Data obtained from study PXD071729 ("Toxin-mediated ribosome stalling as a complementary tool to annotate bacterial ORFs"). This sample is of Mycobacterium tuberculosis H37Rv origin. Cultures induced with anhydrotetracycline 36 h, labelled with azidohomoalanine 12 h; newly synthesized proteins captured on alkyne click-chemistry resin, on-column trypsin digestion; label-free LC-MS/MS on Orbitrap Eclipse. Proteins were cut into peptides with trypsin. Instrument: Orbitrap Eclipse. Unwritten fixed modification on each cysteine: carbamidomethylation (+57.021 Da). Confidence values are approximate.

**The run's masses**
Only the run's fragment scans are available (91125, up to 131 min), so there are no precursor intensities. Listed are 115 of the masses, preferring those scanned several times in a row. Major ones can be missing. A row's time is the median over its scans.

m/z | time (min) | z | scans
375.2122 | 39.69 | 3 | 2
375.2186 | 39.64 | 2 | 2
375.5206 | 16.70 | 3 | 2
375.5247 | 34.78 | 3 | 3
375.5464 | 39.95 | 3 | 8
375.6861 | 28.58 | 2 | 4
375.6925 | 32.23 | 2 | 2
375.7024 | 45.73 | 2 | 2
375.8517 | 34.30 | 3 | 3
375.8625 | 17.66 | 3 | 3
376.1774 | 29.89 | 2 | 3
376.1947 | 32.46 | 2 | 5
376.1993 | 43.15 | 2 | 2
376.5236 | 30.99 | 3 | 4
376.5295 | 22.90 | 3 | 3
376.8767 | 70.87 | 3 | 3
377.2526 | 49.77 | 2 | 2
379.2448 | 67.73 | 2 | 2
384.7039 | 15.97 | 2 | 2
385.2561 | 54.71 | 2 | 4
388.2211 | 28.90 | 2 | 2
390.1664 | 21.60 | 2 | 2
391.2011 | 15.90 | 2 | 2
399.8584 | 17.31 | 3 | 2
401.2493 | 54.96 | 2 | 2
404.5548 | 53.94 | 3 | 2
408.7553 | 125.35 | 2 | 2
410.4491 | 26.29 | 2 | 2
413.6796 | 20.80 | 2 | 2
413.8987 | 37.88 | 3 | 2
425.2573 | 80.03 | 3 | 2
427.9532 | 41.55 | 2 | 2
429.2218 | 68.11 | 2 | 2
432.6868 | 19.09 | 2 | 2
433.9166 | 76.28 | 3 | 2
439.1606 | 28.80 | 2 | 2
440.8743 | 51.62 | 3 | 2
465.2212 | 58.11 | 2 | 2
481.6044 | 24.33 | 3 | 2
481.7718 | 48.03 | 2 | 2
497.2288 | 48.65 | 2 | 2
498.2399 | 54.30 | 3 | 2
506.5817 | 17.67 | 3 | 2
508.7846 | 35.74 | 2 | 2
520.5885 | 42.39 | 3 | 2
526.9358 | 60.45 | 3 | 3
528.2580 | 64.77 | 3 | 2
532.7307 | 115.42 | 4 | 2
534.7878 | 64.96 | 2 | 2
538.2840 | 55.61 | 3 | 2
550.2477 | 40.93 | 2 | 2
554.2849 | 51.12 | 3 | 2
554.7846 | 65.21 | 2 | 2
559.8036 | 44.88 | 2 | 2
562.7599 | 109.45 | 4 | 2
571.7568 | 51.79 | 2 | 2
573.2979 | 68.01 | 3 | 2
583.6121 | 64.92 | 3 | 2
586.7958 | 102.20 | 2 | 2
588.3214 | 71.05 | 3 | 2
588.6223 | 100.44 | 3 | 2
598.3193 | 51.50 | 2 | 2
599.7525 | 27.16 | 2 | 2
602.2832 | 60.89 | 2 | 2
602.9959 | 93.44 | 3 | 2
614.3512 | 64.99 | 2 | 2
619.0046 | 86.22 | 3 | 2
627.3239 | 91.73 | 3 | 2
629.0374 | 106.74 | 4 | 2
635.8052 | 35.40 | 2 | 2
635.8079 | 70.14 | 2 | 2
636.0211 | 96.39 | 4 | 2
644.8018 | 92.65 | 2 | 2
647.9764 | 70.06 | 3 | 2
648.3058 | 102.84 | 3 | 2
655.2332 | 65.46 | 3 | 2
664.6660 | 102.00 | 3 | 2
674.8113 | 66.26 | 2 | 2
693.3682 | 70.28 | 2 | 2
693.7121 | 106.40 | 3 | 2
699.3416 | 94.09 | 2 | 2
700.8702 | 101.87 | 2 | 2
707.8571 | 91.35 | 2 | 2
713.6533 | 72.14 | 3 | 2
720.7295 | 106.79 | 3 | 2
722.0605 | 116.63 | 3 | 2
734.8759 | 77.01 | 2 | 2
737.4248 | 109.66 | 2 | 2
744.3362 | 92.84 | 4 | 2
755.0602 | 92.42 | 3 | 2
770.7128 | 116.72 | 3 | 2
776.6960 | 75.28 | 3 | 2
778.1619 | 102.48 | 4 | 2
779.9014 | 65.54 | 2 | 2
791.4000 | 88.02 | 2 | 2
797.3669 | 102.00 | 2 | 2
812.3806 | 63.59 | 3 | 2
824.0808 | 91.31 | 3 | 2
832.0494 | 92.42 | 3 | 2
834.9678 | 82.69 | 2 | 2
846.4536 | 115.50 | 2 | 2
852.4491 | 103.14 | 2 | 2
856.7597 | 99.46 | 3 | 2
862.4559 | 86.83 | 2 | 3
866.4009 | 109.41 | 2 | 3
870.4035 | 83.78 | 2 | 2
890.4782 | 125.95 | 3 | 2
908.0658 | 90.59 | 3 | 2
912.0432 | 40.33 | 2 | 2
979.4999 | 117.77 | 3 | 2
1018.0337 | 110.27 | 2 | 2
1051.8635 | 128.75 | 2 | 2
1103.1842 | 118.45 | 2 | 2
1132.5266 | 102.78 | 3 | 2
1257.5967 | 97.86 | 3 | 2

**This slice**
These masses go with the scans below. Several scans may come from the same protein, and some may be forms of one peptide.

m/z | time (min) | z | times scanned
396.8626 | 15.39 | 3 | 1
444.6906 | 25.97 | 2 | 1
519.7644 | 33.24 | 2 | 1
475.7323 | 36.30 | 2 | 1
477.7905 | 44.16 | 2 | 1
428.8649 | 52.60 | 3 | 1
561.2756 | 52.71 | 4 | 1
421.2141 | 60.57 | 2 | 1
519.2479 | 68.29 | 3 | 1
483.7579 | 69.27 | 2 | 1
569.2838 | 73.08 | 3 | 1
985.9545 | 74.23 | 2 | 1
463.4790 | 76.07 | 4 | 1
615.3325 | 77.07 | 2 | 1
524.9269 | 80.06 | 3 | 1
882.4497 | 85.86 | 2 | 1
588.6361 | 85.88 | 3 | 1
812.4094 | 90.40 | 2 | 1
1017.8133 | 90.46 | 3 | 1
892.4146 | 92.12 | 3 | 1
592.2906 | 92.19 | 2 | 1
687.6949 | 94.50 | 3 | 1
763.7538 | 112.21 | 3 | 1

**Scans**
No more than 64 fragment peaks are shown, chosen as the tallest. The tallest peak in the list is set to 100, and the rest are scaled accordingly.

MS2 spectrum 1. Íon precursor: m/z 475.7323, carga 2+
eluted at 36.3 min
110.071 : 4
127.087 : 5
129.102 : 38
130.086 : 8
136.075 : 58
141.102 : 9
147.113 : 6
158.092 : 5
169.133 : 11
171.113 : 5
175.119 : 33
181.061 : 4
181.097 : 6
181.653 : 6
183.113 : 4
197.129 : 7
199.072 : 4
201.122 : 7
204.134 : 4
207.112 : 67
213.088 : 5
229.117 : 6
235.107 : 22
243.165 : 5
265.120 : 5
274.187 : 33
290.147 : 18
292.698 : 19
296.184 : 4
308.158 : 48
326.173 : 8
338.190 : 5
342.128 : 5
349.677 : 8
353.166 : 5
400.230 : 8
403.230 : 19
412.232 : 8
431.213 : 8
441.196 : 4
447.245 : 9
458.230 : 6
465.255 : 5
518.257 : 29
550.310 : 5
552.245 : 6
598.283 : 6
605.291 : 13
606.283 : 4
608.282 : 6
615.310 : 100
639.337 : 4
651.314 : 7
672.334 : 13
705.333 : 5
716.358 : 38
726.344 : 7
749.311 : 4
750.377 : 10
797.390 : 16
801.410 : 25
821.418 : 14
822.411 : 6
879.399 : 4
Assignments: 175.119 y1, 274.187 y2, 403.230 y3, 518.257 y4, 615.310 y5, 308.158 y5²⁺, 716.358 y6, 235.107 b2, 158.092 y1-NH3, 598.283 y5-NH3, 349.677 y6-H2O²⁺, 431.213 y7-H2O²⁺, 207.112 a2, 201.122 internal EV-CO, 213.088 internal PD, 229.117 internal EV, 265.120 internal YT, 342.128 internal PDE, 441.196 internal PDEV, 136.075 immonium Y
Matches:
1. AYTPDEVR (prob. 99%)
From: Uncharacterized protein (A4S10_01192, A0A0E8WJJ8)

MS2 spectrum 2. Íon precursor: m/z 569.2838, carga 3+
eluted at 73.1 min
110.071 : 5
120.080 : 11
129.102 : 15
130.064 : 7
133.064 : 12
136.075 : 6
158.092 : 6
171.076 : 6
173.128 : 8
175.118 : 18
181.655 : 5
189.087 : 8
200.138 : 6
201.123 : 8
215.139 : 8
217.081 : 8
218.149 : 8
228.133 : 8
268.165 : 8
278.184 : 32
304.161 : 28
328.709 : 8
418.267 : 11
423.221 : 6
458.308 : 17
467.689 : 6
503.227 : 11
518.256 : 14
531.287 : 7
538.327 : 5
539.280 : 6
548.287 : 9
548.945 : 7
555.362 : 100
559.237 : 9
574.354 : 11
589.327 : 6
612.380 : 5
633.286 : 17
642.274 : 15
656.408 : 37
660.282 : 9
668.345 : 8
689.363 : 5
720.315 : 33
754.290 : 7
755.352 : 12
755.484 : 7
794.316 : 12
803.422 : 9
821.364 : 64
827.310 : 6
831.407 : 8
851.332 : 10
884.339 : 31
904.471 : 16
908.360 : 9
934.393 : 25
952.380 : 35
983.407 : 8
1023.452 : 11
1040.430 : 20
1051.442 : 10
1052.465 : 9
Assignments: 175.118 y1, 304.161 y2, 531.287 y4, 668.345 y5, 831.407 y6, 539.280 y8²⁺, 158.092 y1-NH3, 110.071 immonium H, 120.080 immonium F, 136.075 immonium Y
Matches:
1. M[Oxidation]PEGVVFVYHVQER (prob. 90%)
From: Nitrate reductase alpha subunit (narG, P9WJQ3)
Another precursor seems to contribute: TDAEAATLITSDVDER/3 at m/z 569.61, with 217.081 b2, 518.256 y4, 559.237 b6, 633.286 y5, 660.282 b7, 720.315 y6, 821.364 y7

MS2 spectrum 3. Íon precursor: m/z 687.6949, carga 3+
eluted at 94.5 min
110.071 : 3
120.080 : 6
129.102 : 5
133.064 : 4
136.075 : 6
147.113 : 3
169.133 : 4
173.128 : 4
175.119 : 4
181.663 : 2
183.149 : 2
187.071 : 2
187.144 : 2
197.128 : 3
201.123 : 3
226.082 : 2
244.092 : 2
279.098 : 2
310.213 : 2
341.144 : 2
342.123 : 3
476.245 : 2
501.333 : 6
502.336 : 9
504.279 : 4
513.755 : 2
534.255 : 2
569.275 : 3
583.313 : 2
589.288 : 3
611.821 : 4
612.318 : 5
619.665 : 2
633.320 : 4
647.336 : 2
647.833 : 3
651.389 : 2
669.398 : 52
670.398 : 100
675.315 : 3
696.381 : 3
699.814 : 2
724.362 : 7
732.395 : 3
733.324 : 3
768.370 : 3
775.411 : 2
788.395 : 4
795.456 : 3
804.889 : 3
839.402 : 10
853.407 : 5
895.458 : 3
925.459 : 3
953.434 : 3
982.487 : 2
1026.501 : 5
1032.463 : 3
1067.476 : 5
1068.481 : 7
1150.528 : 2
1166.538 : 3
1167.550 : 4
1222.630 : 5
Assignments: 175.119 y1, 504.279 y4, 724.362 y6, 839.402 y7, 953.434 y8, 1067.476 y9, 1166.538 y10, 633.320 y11²⁺, 187.071 b2, 583.313 b6, 696.381 b7, 795.456 b8, 136.075 immonium Y, 1068.481 y9 13C, 1167.550 y10 13C
Matches:
1. EGLSPVIVVVNNDGYTVER via the M+1 peak (prob. 99%)
From: Alpha-keto-acid decarboxylase (kdc, P9WG37)

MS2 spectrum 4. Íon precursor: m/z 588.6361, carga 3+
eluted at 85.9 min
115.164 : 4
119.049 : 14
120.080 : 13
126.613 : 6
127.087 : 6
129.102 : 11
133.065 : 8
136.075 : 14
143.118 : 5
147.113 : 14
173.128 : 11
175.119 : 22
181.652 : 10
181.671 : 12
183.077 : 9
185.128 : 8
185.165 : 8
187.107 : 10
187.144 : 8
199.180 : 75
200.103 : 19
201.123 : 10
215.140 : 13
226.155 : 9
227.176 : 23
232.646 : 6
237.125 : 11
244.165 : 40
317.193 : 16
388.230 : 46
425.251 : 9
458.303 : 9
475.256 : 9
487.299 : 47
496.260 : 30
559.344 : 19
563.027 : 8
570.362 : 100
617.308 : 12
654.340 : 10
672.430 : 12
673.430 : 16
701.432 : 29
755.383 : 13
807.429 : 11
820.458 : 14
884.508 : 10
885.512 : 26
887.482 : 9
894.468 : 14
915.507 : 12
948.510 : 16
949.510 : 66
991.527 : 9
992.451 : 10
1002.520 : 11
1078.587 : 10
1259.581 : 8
Assignments: 175.119 y1, 317.193 y3, 388.230 y4, 487.299 y5, 701.432 y7, 1002.520 y10, 200.103 b2, 183.077 b2-NH3, 1259.581 b12-H2O, 136.075 immonium Y
Matches:
1. AQTYGQLDDALTVAAAR (prob. 99%)
From: Alpha-keto-acid decarboxylase (kdc, P9WG37)

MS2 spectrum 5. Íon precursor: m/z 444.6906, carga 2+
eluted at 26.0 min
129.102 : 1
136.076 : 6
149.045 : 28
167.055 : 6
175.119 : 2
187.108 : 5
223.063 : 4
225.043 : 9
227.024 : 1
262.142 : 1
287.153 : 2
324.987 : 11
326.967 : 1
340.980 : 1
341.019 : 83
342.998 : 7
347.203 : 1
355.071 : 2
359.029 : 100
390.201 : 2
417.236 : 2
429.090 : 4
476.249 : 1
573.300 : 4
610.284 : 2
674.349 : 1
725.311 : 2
Assignments: 262.142 y2, 390.201 y4, 610.284 y6, 725.311 y7, 129.102 y1-H2O, 136.076 immonium Y
Matches:
1. YDGYGADK (prob. 90%)
From: Nitrate reductase alpha subunit (narG, P9WJQ3)
Another precursor seems to contribute: DVTPEATR/2 at m/z 444.72, with 175.119 y1, 347.203 y3, 476.249 y4, 573.300 y5, 674.349 y6

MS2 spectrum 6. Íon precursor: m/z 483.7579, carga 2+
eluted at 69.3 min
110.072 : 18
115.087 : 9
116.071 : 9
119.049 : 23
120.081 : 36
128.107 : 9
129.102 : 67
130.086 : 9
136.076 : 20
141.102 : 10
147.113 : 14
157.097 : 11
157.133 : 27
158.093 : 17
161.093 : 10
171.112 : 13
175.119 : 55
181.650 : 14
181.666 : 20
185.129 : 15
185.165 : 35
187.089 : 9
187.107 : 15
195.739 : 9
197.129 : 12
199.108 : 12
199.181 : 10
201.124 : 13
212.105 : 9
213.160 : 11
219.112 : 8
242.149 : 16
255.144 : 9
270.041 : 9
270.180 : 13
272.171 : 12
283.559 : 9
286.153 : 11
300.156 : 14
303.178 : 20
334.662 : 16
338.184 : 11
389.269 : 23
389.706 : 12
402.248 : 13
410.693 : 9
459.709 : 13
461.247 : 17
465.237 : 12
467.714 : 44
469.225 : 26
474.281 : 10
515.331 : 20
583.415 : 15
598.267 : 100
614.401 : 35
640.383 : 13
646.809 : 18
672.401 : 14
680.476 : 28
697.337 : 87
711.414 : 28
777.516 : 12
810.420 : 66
Assignments: 175.119 y1, 338.184 y2, 469.225 y3, 598.267 y4, 697.337 y5, 810.420 y6, 157.097 b2, 270.180 b3, 158.093 y1-NH3, 129.102 a2, 136.076 immonium Y
Matches:
1. GVLVEMYR (prob. 99%)
From: Nitrate reductase alpha subunit (narG, P9WJQ3) (or a close relative)

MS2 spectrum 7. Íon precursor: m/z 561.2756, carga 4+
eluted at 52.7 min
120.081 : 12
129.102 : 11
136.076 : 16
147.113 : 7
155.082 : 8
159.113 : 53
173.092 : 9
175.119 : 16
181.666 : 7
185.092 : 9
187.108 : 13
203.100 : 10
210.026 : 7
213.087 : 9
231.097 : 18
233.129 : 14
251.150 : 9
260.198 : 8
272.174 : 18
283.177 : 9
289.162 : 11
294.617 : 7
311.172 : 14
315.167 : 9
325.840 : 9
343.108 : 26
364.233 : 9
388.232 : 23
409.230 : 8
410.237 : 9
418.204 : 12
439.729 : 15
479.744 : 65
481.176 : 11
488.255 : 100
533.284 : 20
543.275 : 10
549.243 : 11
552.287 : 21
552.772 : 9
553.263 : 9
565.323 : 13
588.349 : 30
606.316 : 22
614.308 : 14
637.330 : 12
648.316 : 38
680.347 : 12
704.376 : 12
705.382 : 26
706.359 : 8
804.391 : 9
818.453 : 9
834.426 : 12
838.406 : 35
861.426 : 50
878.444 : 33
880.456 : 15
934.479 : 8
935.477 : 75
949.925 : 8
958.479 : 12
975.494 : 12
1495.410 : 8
Assignments: 175.119 y1, 272.174 y2, 409.230 y3, 565.323 y5, 680.347 y6, 878.444 y8, 439.729 y8²⁺, 975.494 y9, 488.255 y9²⁺, 325.840 y9³⁺, 251.150 b2, 364.233 b3, 637.330 b6, 838.406 b8, 861.426 y8-NH3, 958.479 y9-NH3, 479.744 y9-NH3²⁺, 706.359 b7-H2O, 315.167 internal VQS
Matches:
1. HLLGTDSNVQSDPPTDGVHPR (prob. 99%)
From: Nitrate reductase alpha subunit (narG, P9WJQ3)

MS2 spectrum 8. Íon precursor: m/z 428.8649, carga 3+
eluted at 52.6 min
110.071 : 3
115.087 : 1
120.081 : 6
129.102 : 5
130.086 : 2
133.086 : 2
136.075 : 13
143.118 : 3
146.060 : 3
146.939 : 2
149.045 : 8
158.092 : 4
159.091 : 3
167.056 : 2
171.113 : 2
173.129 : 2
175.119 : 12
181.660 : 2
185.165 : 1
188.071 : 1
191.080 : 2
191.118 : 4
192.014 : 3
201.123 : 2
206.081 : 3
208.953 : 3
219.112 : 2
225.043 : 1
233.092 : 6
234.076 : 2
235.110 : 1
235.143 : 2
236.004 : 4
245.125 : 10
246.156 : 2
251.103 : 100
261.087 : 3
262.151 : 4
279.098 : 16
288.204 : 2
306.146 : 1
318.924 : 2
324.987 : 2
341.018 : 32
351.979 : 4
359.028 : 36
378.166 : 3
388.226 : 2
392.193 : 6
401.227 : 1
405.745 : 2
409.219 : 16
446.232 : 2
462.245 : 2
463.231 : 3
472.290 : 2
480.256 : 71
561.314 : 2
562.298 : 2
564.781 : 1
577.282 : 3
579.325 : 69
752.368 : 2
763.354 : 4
Assignments: 175.119 y1, 246.156 y2, 446.232 y4, 577.282 y5, 763.354 y6, 158.092 y1-NH3, 171.113 a2, 110.071 immonium H, 159.091 immonium W
Matches:
1. TPDAHWMAEAR (prob. 65%)
2. other (prob. 35%)
From: Nitrate reductase alpha subunit (narG, P9WJQ3), if the peptide is right
Another precursor seems to contribute: DYVAFSR/2 at m/z 429.21, with 262.151 y2, 279.098 b2, 378.166 b3, 409.219 y3, 480.256 y4, 579.325 y5

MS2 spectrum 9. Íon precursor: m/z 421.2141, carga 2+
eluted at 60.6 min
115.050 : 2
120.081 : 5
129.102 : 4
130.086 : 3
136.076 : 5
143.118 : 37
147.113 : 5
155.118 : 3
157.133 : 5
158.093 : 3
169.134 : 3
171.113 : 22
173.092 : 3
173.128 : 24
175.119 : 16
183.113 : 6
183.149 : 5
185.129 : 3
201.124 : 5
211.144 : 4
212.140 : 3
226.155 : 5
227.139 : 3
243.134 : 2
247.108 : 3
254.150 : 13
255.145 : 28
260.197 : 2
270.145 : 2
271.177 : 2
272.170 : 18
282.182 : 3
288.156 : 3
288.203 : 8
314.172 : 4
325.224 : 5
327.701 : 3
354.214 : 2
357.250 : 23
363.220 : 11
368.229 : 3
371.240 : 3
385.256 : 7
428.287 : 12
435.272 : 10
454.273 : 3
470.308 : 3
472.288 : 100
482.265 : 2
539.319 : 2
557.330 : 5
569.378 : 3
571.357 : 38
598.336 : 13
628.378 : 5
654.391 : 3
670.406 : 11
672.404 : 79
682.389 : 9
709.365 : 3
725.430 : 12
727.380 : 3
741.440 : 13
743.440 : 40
Assignments: 175.119 y1, 288.203 y2, 435.272 y3, 598.336 y4, 727.380 y5, 115.050 b2, 158.093 y1-NH3, 271.177 y2-NH3, 709.365 y5-H2O, 120.081 immonium F, 136.076 immonium Y
Matches:
1. GGEYFLR (prob. 90%)
From: Nitrate reductase alpha subunit (narG, P9WJQ3)

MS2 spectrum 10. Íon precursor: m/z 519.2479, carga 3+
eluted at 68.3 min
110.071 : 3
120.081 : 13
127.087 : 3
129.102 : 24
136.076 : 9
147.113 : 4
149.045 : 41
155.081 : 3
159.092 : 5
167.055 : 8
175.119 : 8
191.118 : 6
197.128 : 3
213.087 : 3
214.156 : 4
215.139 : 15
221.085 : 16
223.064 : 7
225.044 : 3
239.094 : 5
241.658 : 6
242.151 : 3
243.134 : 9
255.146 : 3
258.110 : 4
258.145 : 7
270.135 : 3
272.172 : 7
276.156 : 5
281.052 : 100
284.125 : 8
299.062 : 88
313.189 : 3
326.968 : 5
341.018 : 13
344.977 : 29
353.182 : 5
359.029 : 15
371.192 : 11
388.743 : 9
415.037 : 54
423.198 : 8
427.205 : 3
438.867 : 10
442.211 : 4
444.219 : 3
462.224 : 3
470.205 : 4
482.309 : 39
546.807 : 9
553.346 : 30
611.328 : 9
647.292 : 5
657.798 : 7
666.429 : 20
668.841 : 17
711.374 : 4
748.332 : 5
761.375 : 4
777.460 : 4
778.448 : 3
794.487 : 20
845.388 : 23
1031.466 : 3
Assignments: 175.119 y1, 427.205 y3, 647.292 y5, 748.332 y6, 845.388 y7, 423.198 y7²⁺, 1031.466 y8, 657.798 y11²⁺, 438.867 y11³⁺, 242.151 b3, 214.156 a3, 110.071 immonium H, 136.076 immonium Y, 159.092 immonium W
Matches:
1. AGLPGEWPTGYHDR (prob. 90%)
From: Nitrate reductase alpha subunit (narG, P9WJQ3)
Another precursor seems to contribute: LEQLAPLPR/2 at m/z 518.81, with 243.134 b2, 272.172 y2, 371.192 b3, 482.309 y4, 553.346 y5, 666.429 y6, 794.487 y7

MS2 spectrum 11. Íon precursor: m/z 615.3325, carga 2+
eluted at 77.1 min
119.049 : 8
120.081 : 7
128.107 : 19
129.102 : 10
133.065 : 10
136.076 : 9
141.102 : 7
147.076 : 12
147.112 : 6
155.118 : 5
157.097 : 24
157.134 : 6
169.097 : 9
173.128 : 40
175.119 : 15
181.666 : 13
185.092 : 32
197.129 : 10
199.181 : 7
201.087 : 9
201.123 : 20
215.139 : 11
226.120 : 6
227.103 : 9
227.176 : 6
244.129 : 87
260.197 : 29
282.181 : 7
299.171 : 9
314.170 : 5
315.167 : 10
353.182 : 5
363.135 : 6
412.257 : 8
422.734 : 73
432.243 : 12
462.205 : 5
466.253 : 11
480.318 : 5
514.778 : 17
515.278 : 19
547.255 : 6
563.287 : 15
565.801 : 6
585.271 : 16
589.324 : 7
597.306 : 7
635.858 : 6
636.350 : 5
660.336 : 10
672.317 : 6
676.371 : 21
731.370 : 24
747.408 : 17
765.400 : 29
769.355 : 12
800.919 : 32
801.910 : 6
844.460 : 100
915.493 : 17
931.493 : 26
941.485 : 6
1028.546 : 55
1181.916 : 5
Assignments: 147.076 y1, 244.129 y2, 315.167 y3, 462.205 y4, 227.176 b2, 412.257 b4, 915.493 b9, 226.120 y2-H2O, 227.103 y2-NH3, 199.181 a2
Matches:
1. LLGQLVGSM[Oxidation]APQ (prob. 90%)
From: Alpha-keto-acid decarboxylase (kdc, P9WG37)
Another precursor seems to contribute: VTPSPALMGDLK/2 at m/z 614.83, with 147.112 y1, 201.123 b2, 260.197 y2, 432.243 y4, 563.287 y5, 676.371 y6, 747.408 y7, 844.460 y8, 931.493 y9, 1028.546 y10

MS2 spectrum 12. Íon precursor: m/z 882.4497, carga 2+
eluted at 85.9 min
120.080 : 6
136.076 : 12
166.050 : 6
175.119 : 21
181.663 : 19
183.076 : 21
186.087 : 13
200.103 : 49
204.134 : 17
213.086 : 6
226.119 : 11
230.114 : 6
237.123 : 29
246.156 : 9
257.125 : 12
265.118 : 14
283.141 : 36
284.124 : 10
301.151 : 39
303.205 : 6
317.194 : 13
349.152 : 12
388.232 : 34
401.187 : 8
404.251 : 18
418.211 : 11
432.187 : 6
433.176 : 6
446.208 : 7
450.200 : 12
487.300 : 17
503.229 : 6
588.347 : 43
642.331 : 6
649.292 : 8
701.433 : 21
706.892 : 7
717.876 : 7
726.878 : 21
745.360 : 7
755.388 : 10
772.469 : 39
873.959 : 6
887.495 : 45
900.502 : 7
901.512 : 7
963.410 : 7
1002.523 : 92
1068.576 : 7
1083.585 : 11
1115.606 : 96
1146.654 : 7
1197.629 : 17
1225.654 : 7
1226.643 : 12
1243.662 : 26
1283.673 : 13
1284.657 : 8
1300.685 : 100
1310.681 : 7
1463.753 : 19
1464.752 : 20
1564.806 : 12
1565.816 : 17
Same neutral mass as scan 4, in a different charge state and at about the same time. Recurring here: scan 4's b2, y1, y3, y4, y5, y7 and y10.
Assignments: 175.119 y1, 246.156 y2, 317.194 y3, 388.232 y4, 487.300 y5, 588.347 y6, 701.433 y7, 772.469 y8, 887.495 y9, 1002.523 y10, 1115.606 y11, 1243.662 y12, 1300.685 y13, 1463.753 y14, 1564.806 y15, 200.103 b2, 301.151 b3, 649.292 b6, 1225.654 y12-H2O, 1226.643 y12-NH3, 1283.673 y13-NH3, 642.331 y13-NH3²⁺, 183.076 b2-NH3, 283.141 b3-H2O, 284.124 b3-NH3, 446.208 b4-H2O, 503.229 b5-H2O, 745.360 b7-NH3, 230.114 internal QT, 237.123 internal TY-CO, 265.118 internal TY, 349.152 internal YGQ, 450.200 internal QTYG, 136.076 immonium Y, 1464.752 y14 13C, 1565.816 y15 13C
Matches:
1. AQTYGQLDDALTVAAAR (prob. 99%)
From: Alpha-keto-acid decarboxylase (kdc, P9WG37)
Another precursor seems to contribute: ANAGPGTNGSQFFITVGK/2 at m/z 883.45, with 186.087 b2, 204.134 y2, 257.125 b3, 303.205 y3, 404.251 y4, 1083.585 y10, 1197.629 y11

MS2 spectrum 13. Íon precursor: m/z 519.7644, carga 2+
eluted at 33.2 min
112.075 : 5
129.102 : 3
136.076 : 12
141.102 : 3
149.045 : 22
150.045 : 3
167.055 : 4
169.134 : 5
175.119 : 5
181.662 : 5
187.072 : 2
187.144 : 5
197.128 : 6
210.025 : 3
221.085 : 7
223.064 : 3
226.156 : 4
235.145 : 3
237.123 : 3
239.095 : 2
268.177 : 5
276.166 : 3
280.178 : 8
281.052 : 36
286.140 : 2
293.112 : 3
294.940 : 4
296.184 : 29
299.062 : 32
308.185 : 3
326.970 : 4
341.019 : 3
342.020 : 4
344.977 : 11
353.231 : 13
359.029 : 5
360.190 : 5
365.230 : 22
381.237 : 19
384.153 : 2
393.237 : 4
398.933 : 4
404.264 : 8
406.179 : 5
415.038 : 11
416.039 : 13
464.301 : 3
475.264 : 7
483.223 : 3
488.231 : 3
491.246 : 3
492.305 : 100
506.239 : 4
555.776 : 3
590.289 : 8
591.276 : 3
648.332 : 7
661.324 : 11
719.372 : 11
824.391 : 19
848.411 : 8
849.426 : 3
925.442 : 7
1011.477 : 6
Assignments: 175.119 y1, 475.264 y4, 590.289 y5, 661.324 y6, 824.391 y7, 925.442 y8, 197.128 b2-H2O, 360.190 b3-H2O, 187.144 a2, 136.076 immonium Y
Matches:
1. ITYADTQAR (prob. 90%)
From: Nitrate reductase alpha subunit (narG, P9WJQ3)

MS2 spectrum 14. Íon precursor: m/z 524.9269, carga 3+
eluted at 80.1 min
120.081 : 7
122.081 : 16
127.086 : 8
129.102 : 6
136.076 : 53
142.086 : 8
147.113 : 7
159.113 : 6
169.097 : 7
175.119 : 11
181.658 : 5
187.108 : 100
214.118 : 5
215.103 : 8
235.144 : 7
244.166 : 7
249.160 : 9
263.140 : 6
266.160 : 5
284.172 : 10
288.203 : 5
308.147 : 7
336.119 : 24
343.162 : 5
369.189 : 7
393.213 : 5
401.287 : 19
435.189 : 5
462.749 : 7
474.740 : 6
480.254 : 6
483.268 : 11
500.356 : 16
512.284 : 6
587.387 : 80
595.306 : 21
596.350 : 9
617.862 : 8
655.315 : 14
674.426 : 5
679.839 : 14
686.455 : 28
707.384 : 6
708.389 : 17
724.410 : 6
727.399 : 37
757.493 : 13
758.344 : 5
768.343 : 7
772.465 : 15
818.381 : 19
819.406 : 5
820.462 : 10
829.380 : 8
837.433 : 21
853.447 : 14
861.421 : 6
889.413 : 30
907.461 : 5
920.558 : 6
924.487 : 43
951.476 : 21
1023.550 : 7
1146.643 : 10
Assignments: 147.113 y1, 284.172 y2, 483.268 y4, 596.350 y5, 724.410 y6, 853.447 y7, 924.487 y8, 462.749 y8²⁺, 1023.550 y9, 512.284 y9²⁺, 679.839 y12²⁺, 215.103 b2, 129.102 y1-H2O, 266.160 y2-H2O, 707.384 y6-NH3, 907.461 y8-NH3, 187.108 a2, 336.119 internal GDY, 435.189 internal VGDY, 136.076 immonium Y
Matches:
1. DVGDYVAEQLAQHK (prob. 99%)
From: Nitrate reductase alpha subunit (narG, P9WJQ3)

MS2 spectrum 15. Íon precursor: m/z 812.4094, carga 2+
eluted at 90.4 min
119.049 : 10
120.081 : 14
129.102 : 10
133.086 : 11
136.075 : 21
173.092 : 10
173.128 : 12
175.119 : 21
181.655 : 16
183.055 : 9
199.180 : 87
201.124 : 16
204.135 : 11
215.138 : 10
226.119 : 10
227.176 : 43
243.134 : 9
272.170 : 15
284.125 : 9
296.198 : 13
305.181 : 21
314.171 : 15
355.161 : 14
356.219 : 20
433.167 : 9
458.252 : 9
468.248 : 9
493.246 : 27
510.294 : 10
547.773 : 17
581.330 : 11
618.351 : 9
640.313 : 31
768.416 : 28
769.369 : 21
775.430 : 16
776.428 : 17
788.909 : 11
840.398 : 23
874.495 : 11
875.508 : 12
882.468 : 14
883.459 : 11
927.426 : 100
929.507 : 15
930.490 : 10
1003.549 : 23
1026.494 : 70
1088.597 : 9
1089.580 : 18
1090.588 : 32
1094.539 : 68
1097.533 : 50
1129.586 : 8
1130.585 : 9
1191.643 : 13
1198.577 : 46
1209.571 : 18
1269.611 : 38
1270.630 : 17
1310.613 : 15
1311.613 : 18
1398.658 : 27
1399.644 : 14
Assignments: 175.119 y1, 272.170 y2, 458.252 y3, 768.416 y6, 1094.539 y9, 547.773 y9²⁺, 1209.571 y10, 1310.613 y11, 201.124 b2, 296.198 b3-H2O, 173.128 a2, 1311.613 y11 13C
Matches:
1. LSITDPDNPVNWPR (prob. 99%)
From: Nitrate reductase alpha subunit (narG, P9WJQ3)
Another precursor seems to contribute: LIEATAVSAEFGMTGK/2 at m/z 812.92, with 204.135 y2, 227.176 b2, 305.181 y3, 356.219 b3, 493.246 y5, 640.313 y6, 840.398 y8, 927.426 y9, 1026.494 y10, 1097.533 y11, 1198.577 y12, 1269.611 y13, 1398.658 y14

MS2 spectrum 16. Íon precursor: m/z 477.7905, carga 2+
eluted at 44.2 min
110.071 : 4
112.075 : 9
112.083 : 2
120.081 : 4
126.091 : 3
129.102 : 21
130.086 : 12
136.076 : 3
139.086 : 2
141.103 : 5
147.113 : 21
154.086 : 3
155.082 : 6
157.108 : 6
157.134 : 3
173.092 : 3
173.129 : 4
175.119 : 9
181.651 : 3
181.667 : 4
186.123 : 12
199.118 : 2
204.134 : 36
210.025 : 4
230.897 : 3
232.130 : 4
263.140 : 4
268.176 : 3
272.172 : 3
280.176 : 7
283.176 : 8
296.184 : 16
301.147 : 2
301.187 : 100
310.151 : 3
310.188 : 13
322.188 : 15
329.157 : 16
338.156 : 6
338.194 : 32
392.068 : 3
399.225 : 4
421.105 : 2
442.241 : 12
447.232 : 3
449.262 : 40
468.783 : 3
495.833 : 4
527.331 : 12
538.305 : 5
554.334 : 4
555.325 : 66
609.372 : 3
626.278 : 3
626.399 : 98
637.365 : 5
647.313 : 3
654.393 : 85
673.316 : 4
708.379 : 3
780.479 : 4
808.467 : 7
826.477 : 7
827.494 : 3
Assignments: 147.113 y1, 204.134 y2, 301.187 y3, 329.157 b3, 442.241 b4, 555.325 b5, 654.393 b6, 808.467 b8, 129.102 y1-H2O, 130.086 y1-NH3, 186.123 y2-H2O, 283.176 y3-H2O, 637.365 b6-NH3, 527.331 a5, 626.399 a6, 468.783 parent-H2O²⁺, 155.082 internal PG, 399.225 internal GDLL
Matches:
1. RGDLLVPGK (prob. 99%)
From: Nitrate reductase alpha subunit (narG, P9WJQ3)

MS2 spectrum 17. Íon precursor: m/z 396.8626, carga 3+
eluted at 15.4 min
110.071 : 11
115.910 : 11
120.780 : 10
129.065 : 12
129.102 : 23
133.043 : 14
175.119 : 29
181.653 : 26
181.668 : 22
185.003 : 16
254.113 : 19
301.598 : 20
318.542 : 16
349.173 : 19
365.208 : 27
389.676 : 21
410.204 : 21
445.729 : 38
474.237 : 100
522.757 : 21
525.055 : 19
Assignments: 175.119 y1, 410.204 y7²⁺, 445.729 y8²⁺, 474.237 y9²⁺, 522.757 y10²⁺, 129.065 internal GA
Matches:
1. SGPGAASSENRR (prob. 90%)
From: Uncharacterized protein (A4S10_01192, A0A0E8WJJ8)

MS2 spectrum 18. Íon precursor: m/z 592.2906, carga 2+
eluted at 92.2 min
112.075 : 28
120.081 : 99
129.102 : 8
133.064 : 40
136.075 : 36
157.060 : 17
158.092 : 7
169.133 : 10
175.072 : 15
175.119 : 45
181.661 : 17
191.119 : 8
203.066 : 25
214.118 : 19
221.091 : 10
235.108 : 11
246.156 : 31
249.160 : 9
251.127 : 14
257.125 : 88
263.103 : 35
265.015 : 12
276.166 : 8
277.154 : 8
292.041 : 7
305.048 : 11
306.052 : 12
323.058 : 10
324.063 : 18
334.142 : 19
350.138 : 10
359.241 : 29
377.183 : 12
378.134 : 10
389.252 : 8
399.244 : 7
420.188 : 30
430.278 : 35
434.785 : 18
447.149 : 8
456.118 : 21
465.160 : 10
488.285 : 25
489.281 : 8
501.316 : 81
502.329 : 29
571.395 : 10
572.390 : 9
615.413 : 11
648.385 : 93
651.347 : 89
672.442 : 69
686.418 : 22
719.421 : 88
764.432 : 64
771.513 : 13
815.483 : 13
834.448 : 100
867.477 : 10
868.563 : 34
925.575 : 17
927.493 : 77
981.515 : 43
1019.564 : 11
Assignments: 175.119 y1, 246.156 y2, 359.241 y3, 430.278 y4, 501.316 y5, 648.385 y6, 719.421 y7, 834.448 y8, 981.515 y9, 203.066 b2, 350.138 b3, 465.160 b4, 158.092 y1-NH3, 447.149 b4-H2O, 175.072 a2, 235.108 internal DF-CO, 263.103 internal DF, 334.142 internal FDA, 120.081 immonium F
Matches:
1. SDFDAFAAIAR (prob. 99%)
From: Nitrate reductase alpha subunit (narG, P9WJQ3)

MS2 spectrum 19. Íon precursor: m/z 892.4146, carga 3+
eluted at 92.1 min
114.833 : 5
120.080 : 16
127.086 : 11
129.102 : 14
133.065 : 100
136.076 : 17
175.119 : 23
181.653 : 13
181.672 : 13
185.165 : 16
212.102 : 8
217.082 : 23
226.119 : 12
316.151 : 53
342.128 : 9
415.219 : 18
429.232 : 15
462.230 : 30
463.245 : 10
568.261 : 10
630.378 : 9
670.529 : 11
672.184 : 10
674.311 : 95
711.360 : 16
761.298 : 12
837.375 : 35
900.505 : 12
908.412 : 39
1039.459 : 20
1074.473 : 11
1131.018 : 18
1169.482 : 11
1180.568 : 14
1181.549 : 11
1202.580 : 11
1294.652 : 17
Assignments: 175.119 y1, 462.230 y4, 674.311 y6, 837.375 y7, 908.412 y8, 1039.459 y9, 217.082 b2, 316.151 b3, 415.219 b4, 342.128 internal PDE, 136.076 immonium Y
Matches:
1. TDVVLTALQHDTPDEMAYPDGTER via the M+1 peak (prob. 90%)
From: Nitrate reductase alpha subunit (narG, P9WJQ3)

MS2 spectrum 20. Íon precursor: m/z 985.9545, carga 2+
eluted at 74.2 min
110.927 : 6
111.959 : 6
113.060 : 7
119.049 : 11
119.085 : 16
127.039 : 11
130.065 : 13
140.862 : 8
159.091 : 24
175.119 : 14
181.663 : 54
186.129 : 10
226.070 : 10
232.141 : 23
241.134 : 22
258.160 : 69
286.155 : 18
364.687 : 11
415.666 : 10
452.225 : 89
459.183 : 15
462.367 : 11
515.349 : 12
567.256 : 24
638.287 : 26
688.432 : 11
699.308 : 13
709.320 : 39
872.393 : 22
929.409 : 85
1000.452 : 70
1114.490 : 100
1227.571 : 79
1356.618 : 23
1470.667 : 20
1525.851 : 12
Assignments: 175.119 y1, 232.141 y2, 452.225 y4, 567.256 y5, 638.287 y6, 709.320 y7, 872.393 y8, 929.409 y9, 1000.452 y10, 1114.490 y11, 1227.571 y12, 1356.618 y13, 1470.667 y14, 286.155 b2, 258.160 a2, 159.091 immonium W
Matches:
1. WVGSANELNAGYAADGYGR (prob. 99%)
From: Alpha-keto-acid decarboxylase (kdc, P9WG37)

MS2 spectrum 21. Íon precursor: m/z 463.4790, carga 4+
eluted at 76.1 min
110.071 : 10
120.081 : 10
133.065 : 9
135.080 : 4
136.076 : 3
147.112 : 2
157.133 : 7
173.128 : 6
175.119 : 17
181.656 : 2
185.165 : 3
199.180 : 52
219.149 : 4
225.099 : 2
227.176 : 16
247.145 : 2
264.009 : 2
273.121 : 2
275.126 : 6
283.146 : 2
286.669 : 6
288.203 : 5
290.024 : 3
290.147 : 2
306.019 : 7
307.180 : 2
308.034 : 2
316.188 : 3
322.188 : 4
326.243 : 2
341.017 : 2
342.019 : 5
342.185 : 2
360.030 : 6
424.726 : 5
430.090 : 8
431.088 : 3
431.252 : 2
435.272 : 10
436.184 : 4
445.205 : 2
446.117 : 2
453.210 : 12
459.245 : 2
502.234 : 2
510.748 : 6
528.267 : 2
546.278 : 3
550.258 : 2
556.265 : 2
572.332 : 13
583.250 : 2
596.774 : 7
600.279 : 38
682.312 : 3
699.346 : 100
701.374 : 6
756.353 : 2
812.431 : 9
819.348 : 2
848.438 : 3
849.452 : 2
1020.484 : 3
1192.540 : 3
Assignments: 175.119 y1, 288.203 y2, 435.272 y3, 572.332 y4, 286.669 y4²⁺, 701.374 y5, 848.438 y6, 424.726 y6²⁺, 1020.484 y8, 510.748 y8²⁺, 1192.540 y10, 596.774 y10²⁺, 556.265 y14³⁺, 322.188 b3, 459.245 b4, 546.278 b5, 502.234 b10²⁺, 342.185 y5-H2O²⁺, 756.353 y13-H2O²⁺, 528.267 b5-H2O, 157.133 a2, 431.252 a4, 110.071 immonium H, 120.081 immonium F
Matches:
1. ALHHSLGDGDFEHFLR (prob. 99%)
From: Alpha-keto-acid decarboxylase (kdc, P9WG37)

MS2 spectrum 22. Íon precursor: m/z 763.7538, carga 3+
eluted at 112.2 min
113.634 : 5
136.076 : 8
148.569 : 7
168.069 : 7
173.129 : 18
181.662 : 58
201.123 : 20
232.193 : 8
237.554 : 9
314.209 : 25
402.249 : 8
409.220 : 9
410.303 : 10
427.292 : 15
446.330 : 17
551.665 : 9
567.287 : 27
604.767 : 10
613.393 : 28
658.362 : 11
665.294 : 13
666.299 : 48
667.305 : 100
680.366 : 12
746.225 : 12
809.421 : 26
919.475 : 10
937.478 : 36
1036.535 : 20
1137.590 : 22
Assignments: 409.220 y3, 567.287 y5, 680.366 y6, 809.421 y7, 937.478 y8, 1036.535 y9, 1137.590 y10, 201.123 b2, 314.209 b3, 427.292 b4, 919.475 y8-H2O, 173.129 a2
Matches:
1. TVLLIGDGAAQLTVQELGTFSR (prob. 90%)
From: Alpha-keto-acid decarboxylase (kdc, P9WG37)

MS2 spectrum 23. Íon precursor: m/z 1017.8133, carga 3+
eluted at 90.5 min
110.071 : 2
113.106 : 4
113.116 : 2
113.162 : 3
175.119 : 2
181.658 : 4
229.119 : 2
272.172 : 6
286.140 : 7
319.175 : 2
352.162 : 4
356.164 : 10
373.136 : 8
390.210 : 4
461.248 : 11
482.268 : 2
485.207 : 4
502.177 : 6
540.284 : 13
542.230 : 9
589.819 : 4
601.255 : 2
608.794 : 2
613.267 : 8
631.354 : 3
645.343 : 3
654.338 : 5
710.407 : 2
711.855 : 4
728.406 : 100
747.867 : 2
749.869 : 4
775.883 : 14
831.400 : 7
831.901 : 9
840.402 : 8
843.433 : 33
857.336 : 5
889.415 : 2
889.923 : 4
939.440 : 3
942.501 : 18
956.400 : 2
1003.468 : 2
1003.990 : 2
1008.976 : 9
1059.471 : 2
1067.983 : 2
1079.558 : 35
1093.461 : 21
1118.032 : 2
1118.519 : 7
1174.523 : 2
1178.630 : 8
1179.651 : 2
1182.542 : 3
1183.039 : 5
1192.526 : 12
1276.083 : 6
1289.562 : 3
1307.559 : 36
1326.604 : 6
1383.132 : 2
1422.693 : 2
Assignments: 175.119 y1, 272.172 y2, 749.869 y13²⁺, 831.400 y14²⁺, 939.440 y16²⁺, 1003.468 y17²⁺, 1067.983 y18²⁺, 1118.519 y19²⁺, 1183.039 y20²⁺, 1276.083 y21²⁺, 1326.604 y22²⁺, 1383.132 y23²⁺, 286.140 b3, 1059.471 y18-NH3²⁺, 1174.523 y20-NH3²⁺, 482.268 b5-H2O, 831.901 y14²⁺ 13C
Matches:
1. DGIITWETQ[Deamidated]QTDYPSVGPDRPEYEPR via the M+1 peak (prob. 75%)
2. DGIITWETQQTDYPSVGPDRPEYEPR via the M+2 peak (prob. 5%)
3. DGIITWETQQ[Deamidated]TDYPSVGPDRPEYEPR via the M+1 peak (prob. 5%)
A deamidated peptide is hard to tell from a heavier isotope of the unmodified one.
From: Nitrate reductase alpha subunit (narG, P9WJQ3)

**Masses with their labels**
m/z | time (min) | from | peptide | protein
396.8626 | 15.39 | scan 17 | SGPGAASSENRR | Uncharacterized protein (A0A0E8WJJ8)
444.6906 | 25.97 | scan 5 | YDGYGADK | narG
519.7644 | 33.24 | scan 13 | ITYADTQAR | narG
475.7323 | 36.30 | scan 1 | AYTPDEVR | Uncharacterized protein (A0A0E8WJJ8)
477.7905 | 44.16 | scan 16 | RGDLLVPGK | narG
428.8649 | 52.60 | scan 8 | TPDAHWMAEAR (uncertain) | narG, if the peptide is right
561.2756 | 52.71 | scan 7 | HLLGTDSNVQSDPPTDGVHPR | narG
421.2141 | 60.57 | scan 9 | GGEYFLR | narG
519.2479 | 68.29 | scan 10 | AGLPGEWPTGYHDR | narG
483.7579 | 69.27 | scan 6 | GVLVEMYR | narG (or a close relative)
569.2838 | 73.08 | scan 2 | M[Oxidation]PEGVVFVYHVQER | narG
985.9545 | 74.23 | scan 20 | WVGSANELNAGYAADGYGR | kdc
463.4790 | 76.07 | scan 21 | ALHHSLGDGDFEHFLR | kdc
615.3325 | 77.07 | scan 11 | LLGQLVGSM[Oxidation]APQ | kdc
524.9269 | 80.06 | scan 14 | DVGDYVAEQLAQHK | narG
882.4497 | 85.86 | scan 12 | AQTYGQLDDALTVAAAR | kdc
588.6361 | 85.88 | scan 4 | AQTYGQLDDALTVAAAR | kdc
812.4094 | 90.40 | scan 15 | LSITDPDNPVNWPR | narG
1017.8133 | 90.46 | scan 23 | DGIITWETQ[Deamidated]QTDYPSVGPDRPEYEPR via the M+1 peak (uncertain) | narG
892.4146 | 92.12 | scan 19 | TDVVLTALQHDTPDEMAYPDGTER via the M+1 peak | narG
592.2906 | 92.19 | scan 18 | SDFDAFAAIAR | narG
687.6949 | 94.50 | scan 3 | EGLSPVIVVVNNDGYTVER via the M+1 peak | kdc
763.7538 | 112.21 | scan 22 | TVLLIGDGAAQLTVQELGTFSR | kdc

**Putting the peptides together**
- Scans 1 and 17: 2 peptides of Uncharacterized protein (A4S10_01192, A0A0E8WJJ8). These scans cover residues 32-39 and 58-69 of its 69 residues.
- Scans 2, 5, 6, 7, 9, 10, 13, 14, 15, 16, 18, 19 and 23: 13 peptides of Nitrate reductase alpha subunit (narG, P9WJQ3). These scans cover residues 76-101, 126-133, 356-364, 484-497, 619-626, 677-690, 693-706, 722-749, 818-828, 842-865, 992-1000 and 1153-1166 of its 1232 residues. 1 of the peptides could also come from a close relative. Scan 8 may belong here too.
- Scans 3, 4, 11, 12, 20, 21 and 22: 6 peptides of Alpha-keto-acid decarboxylase (kdc, P9WG37). These scans cover residues 55-73, 122-137, 440-480, 514-530 and 549-560 of its 560 residues.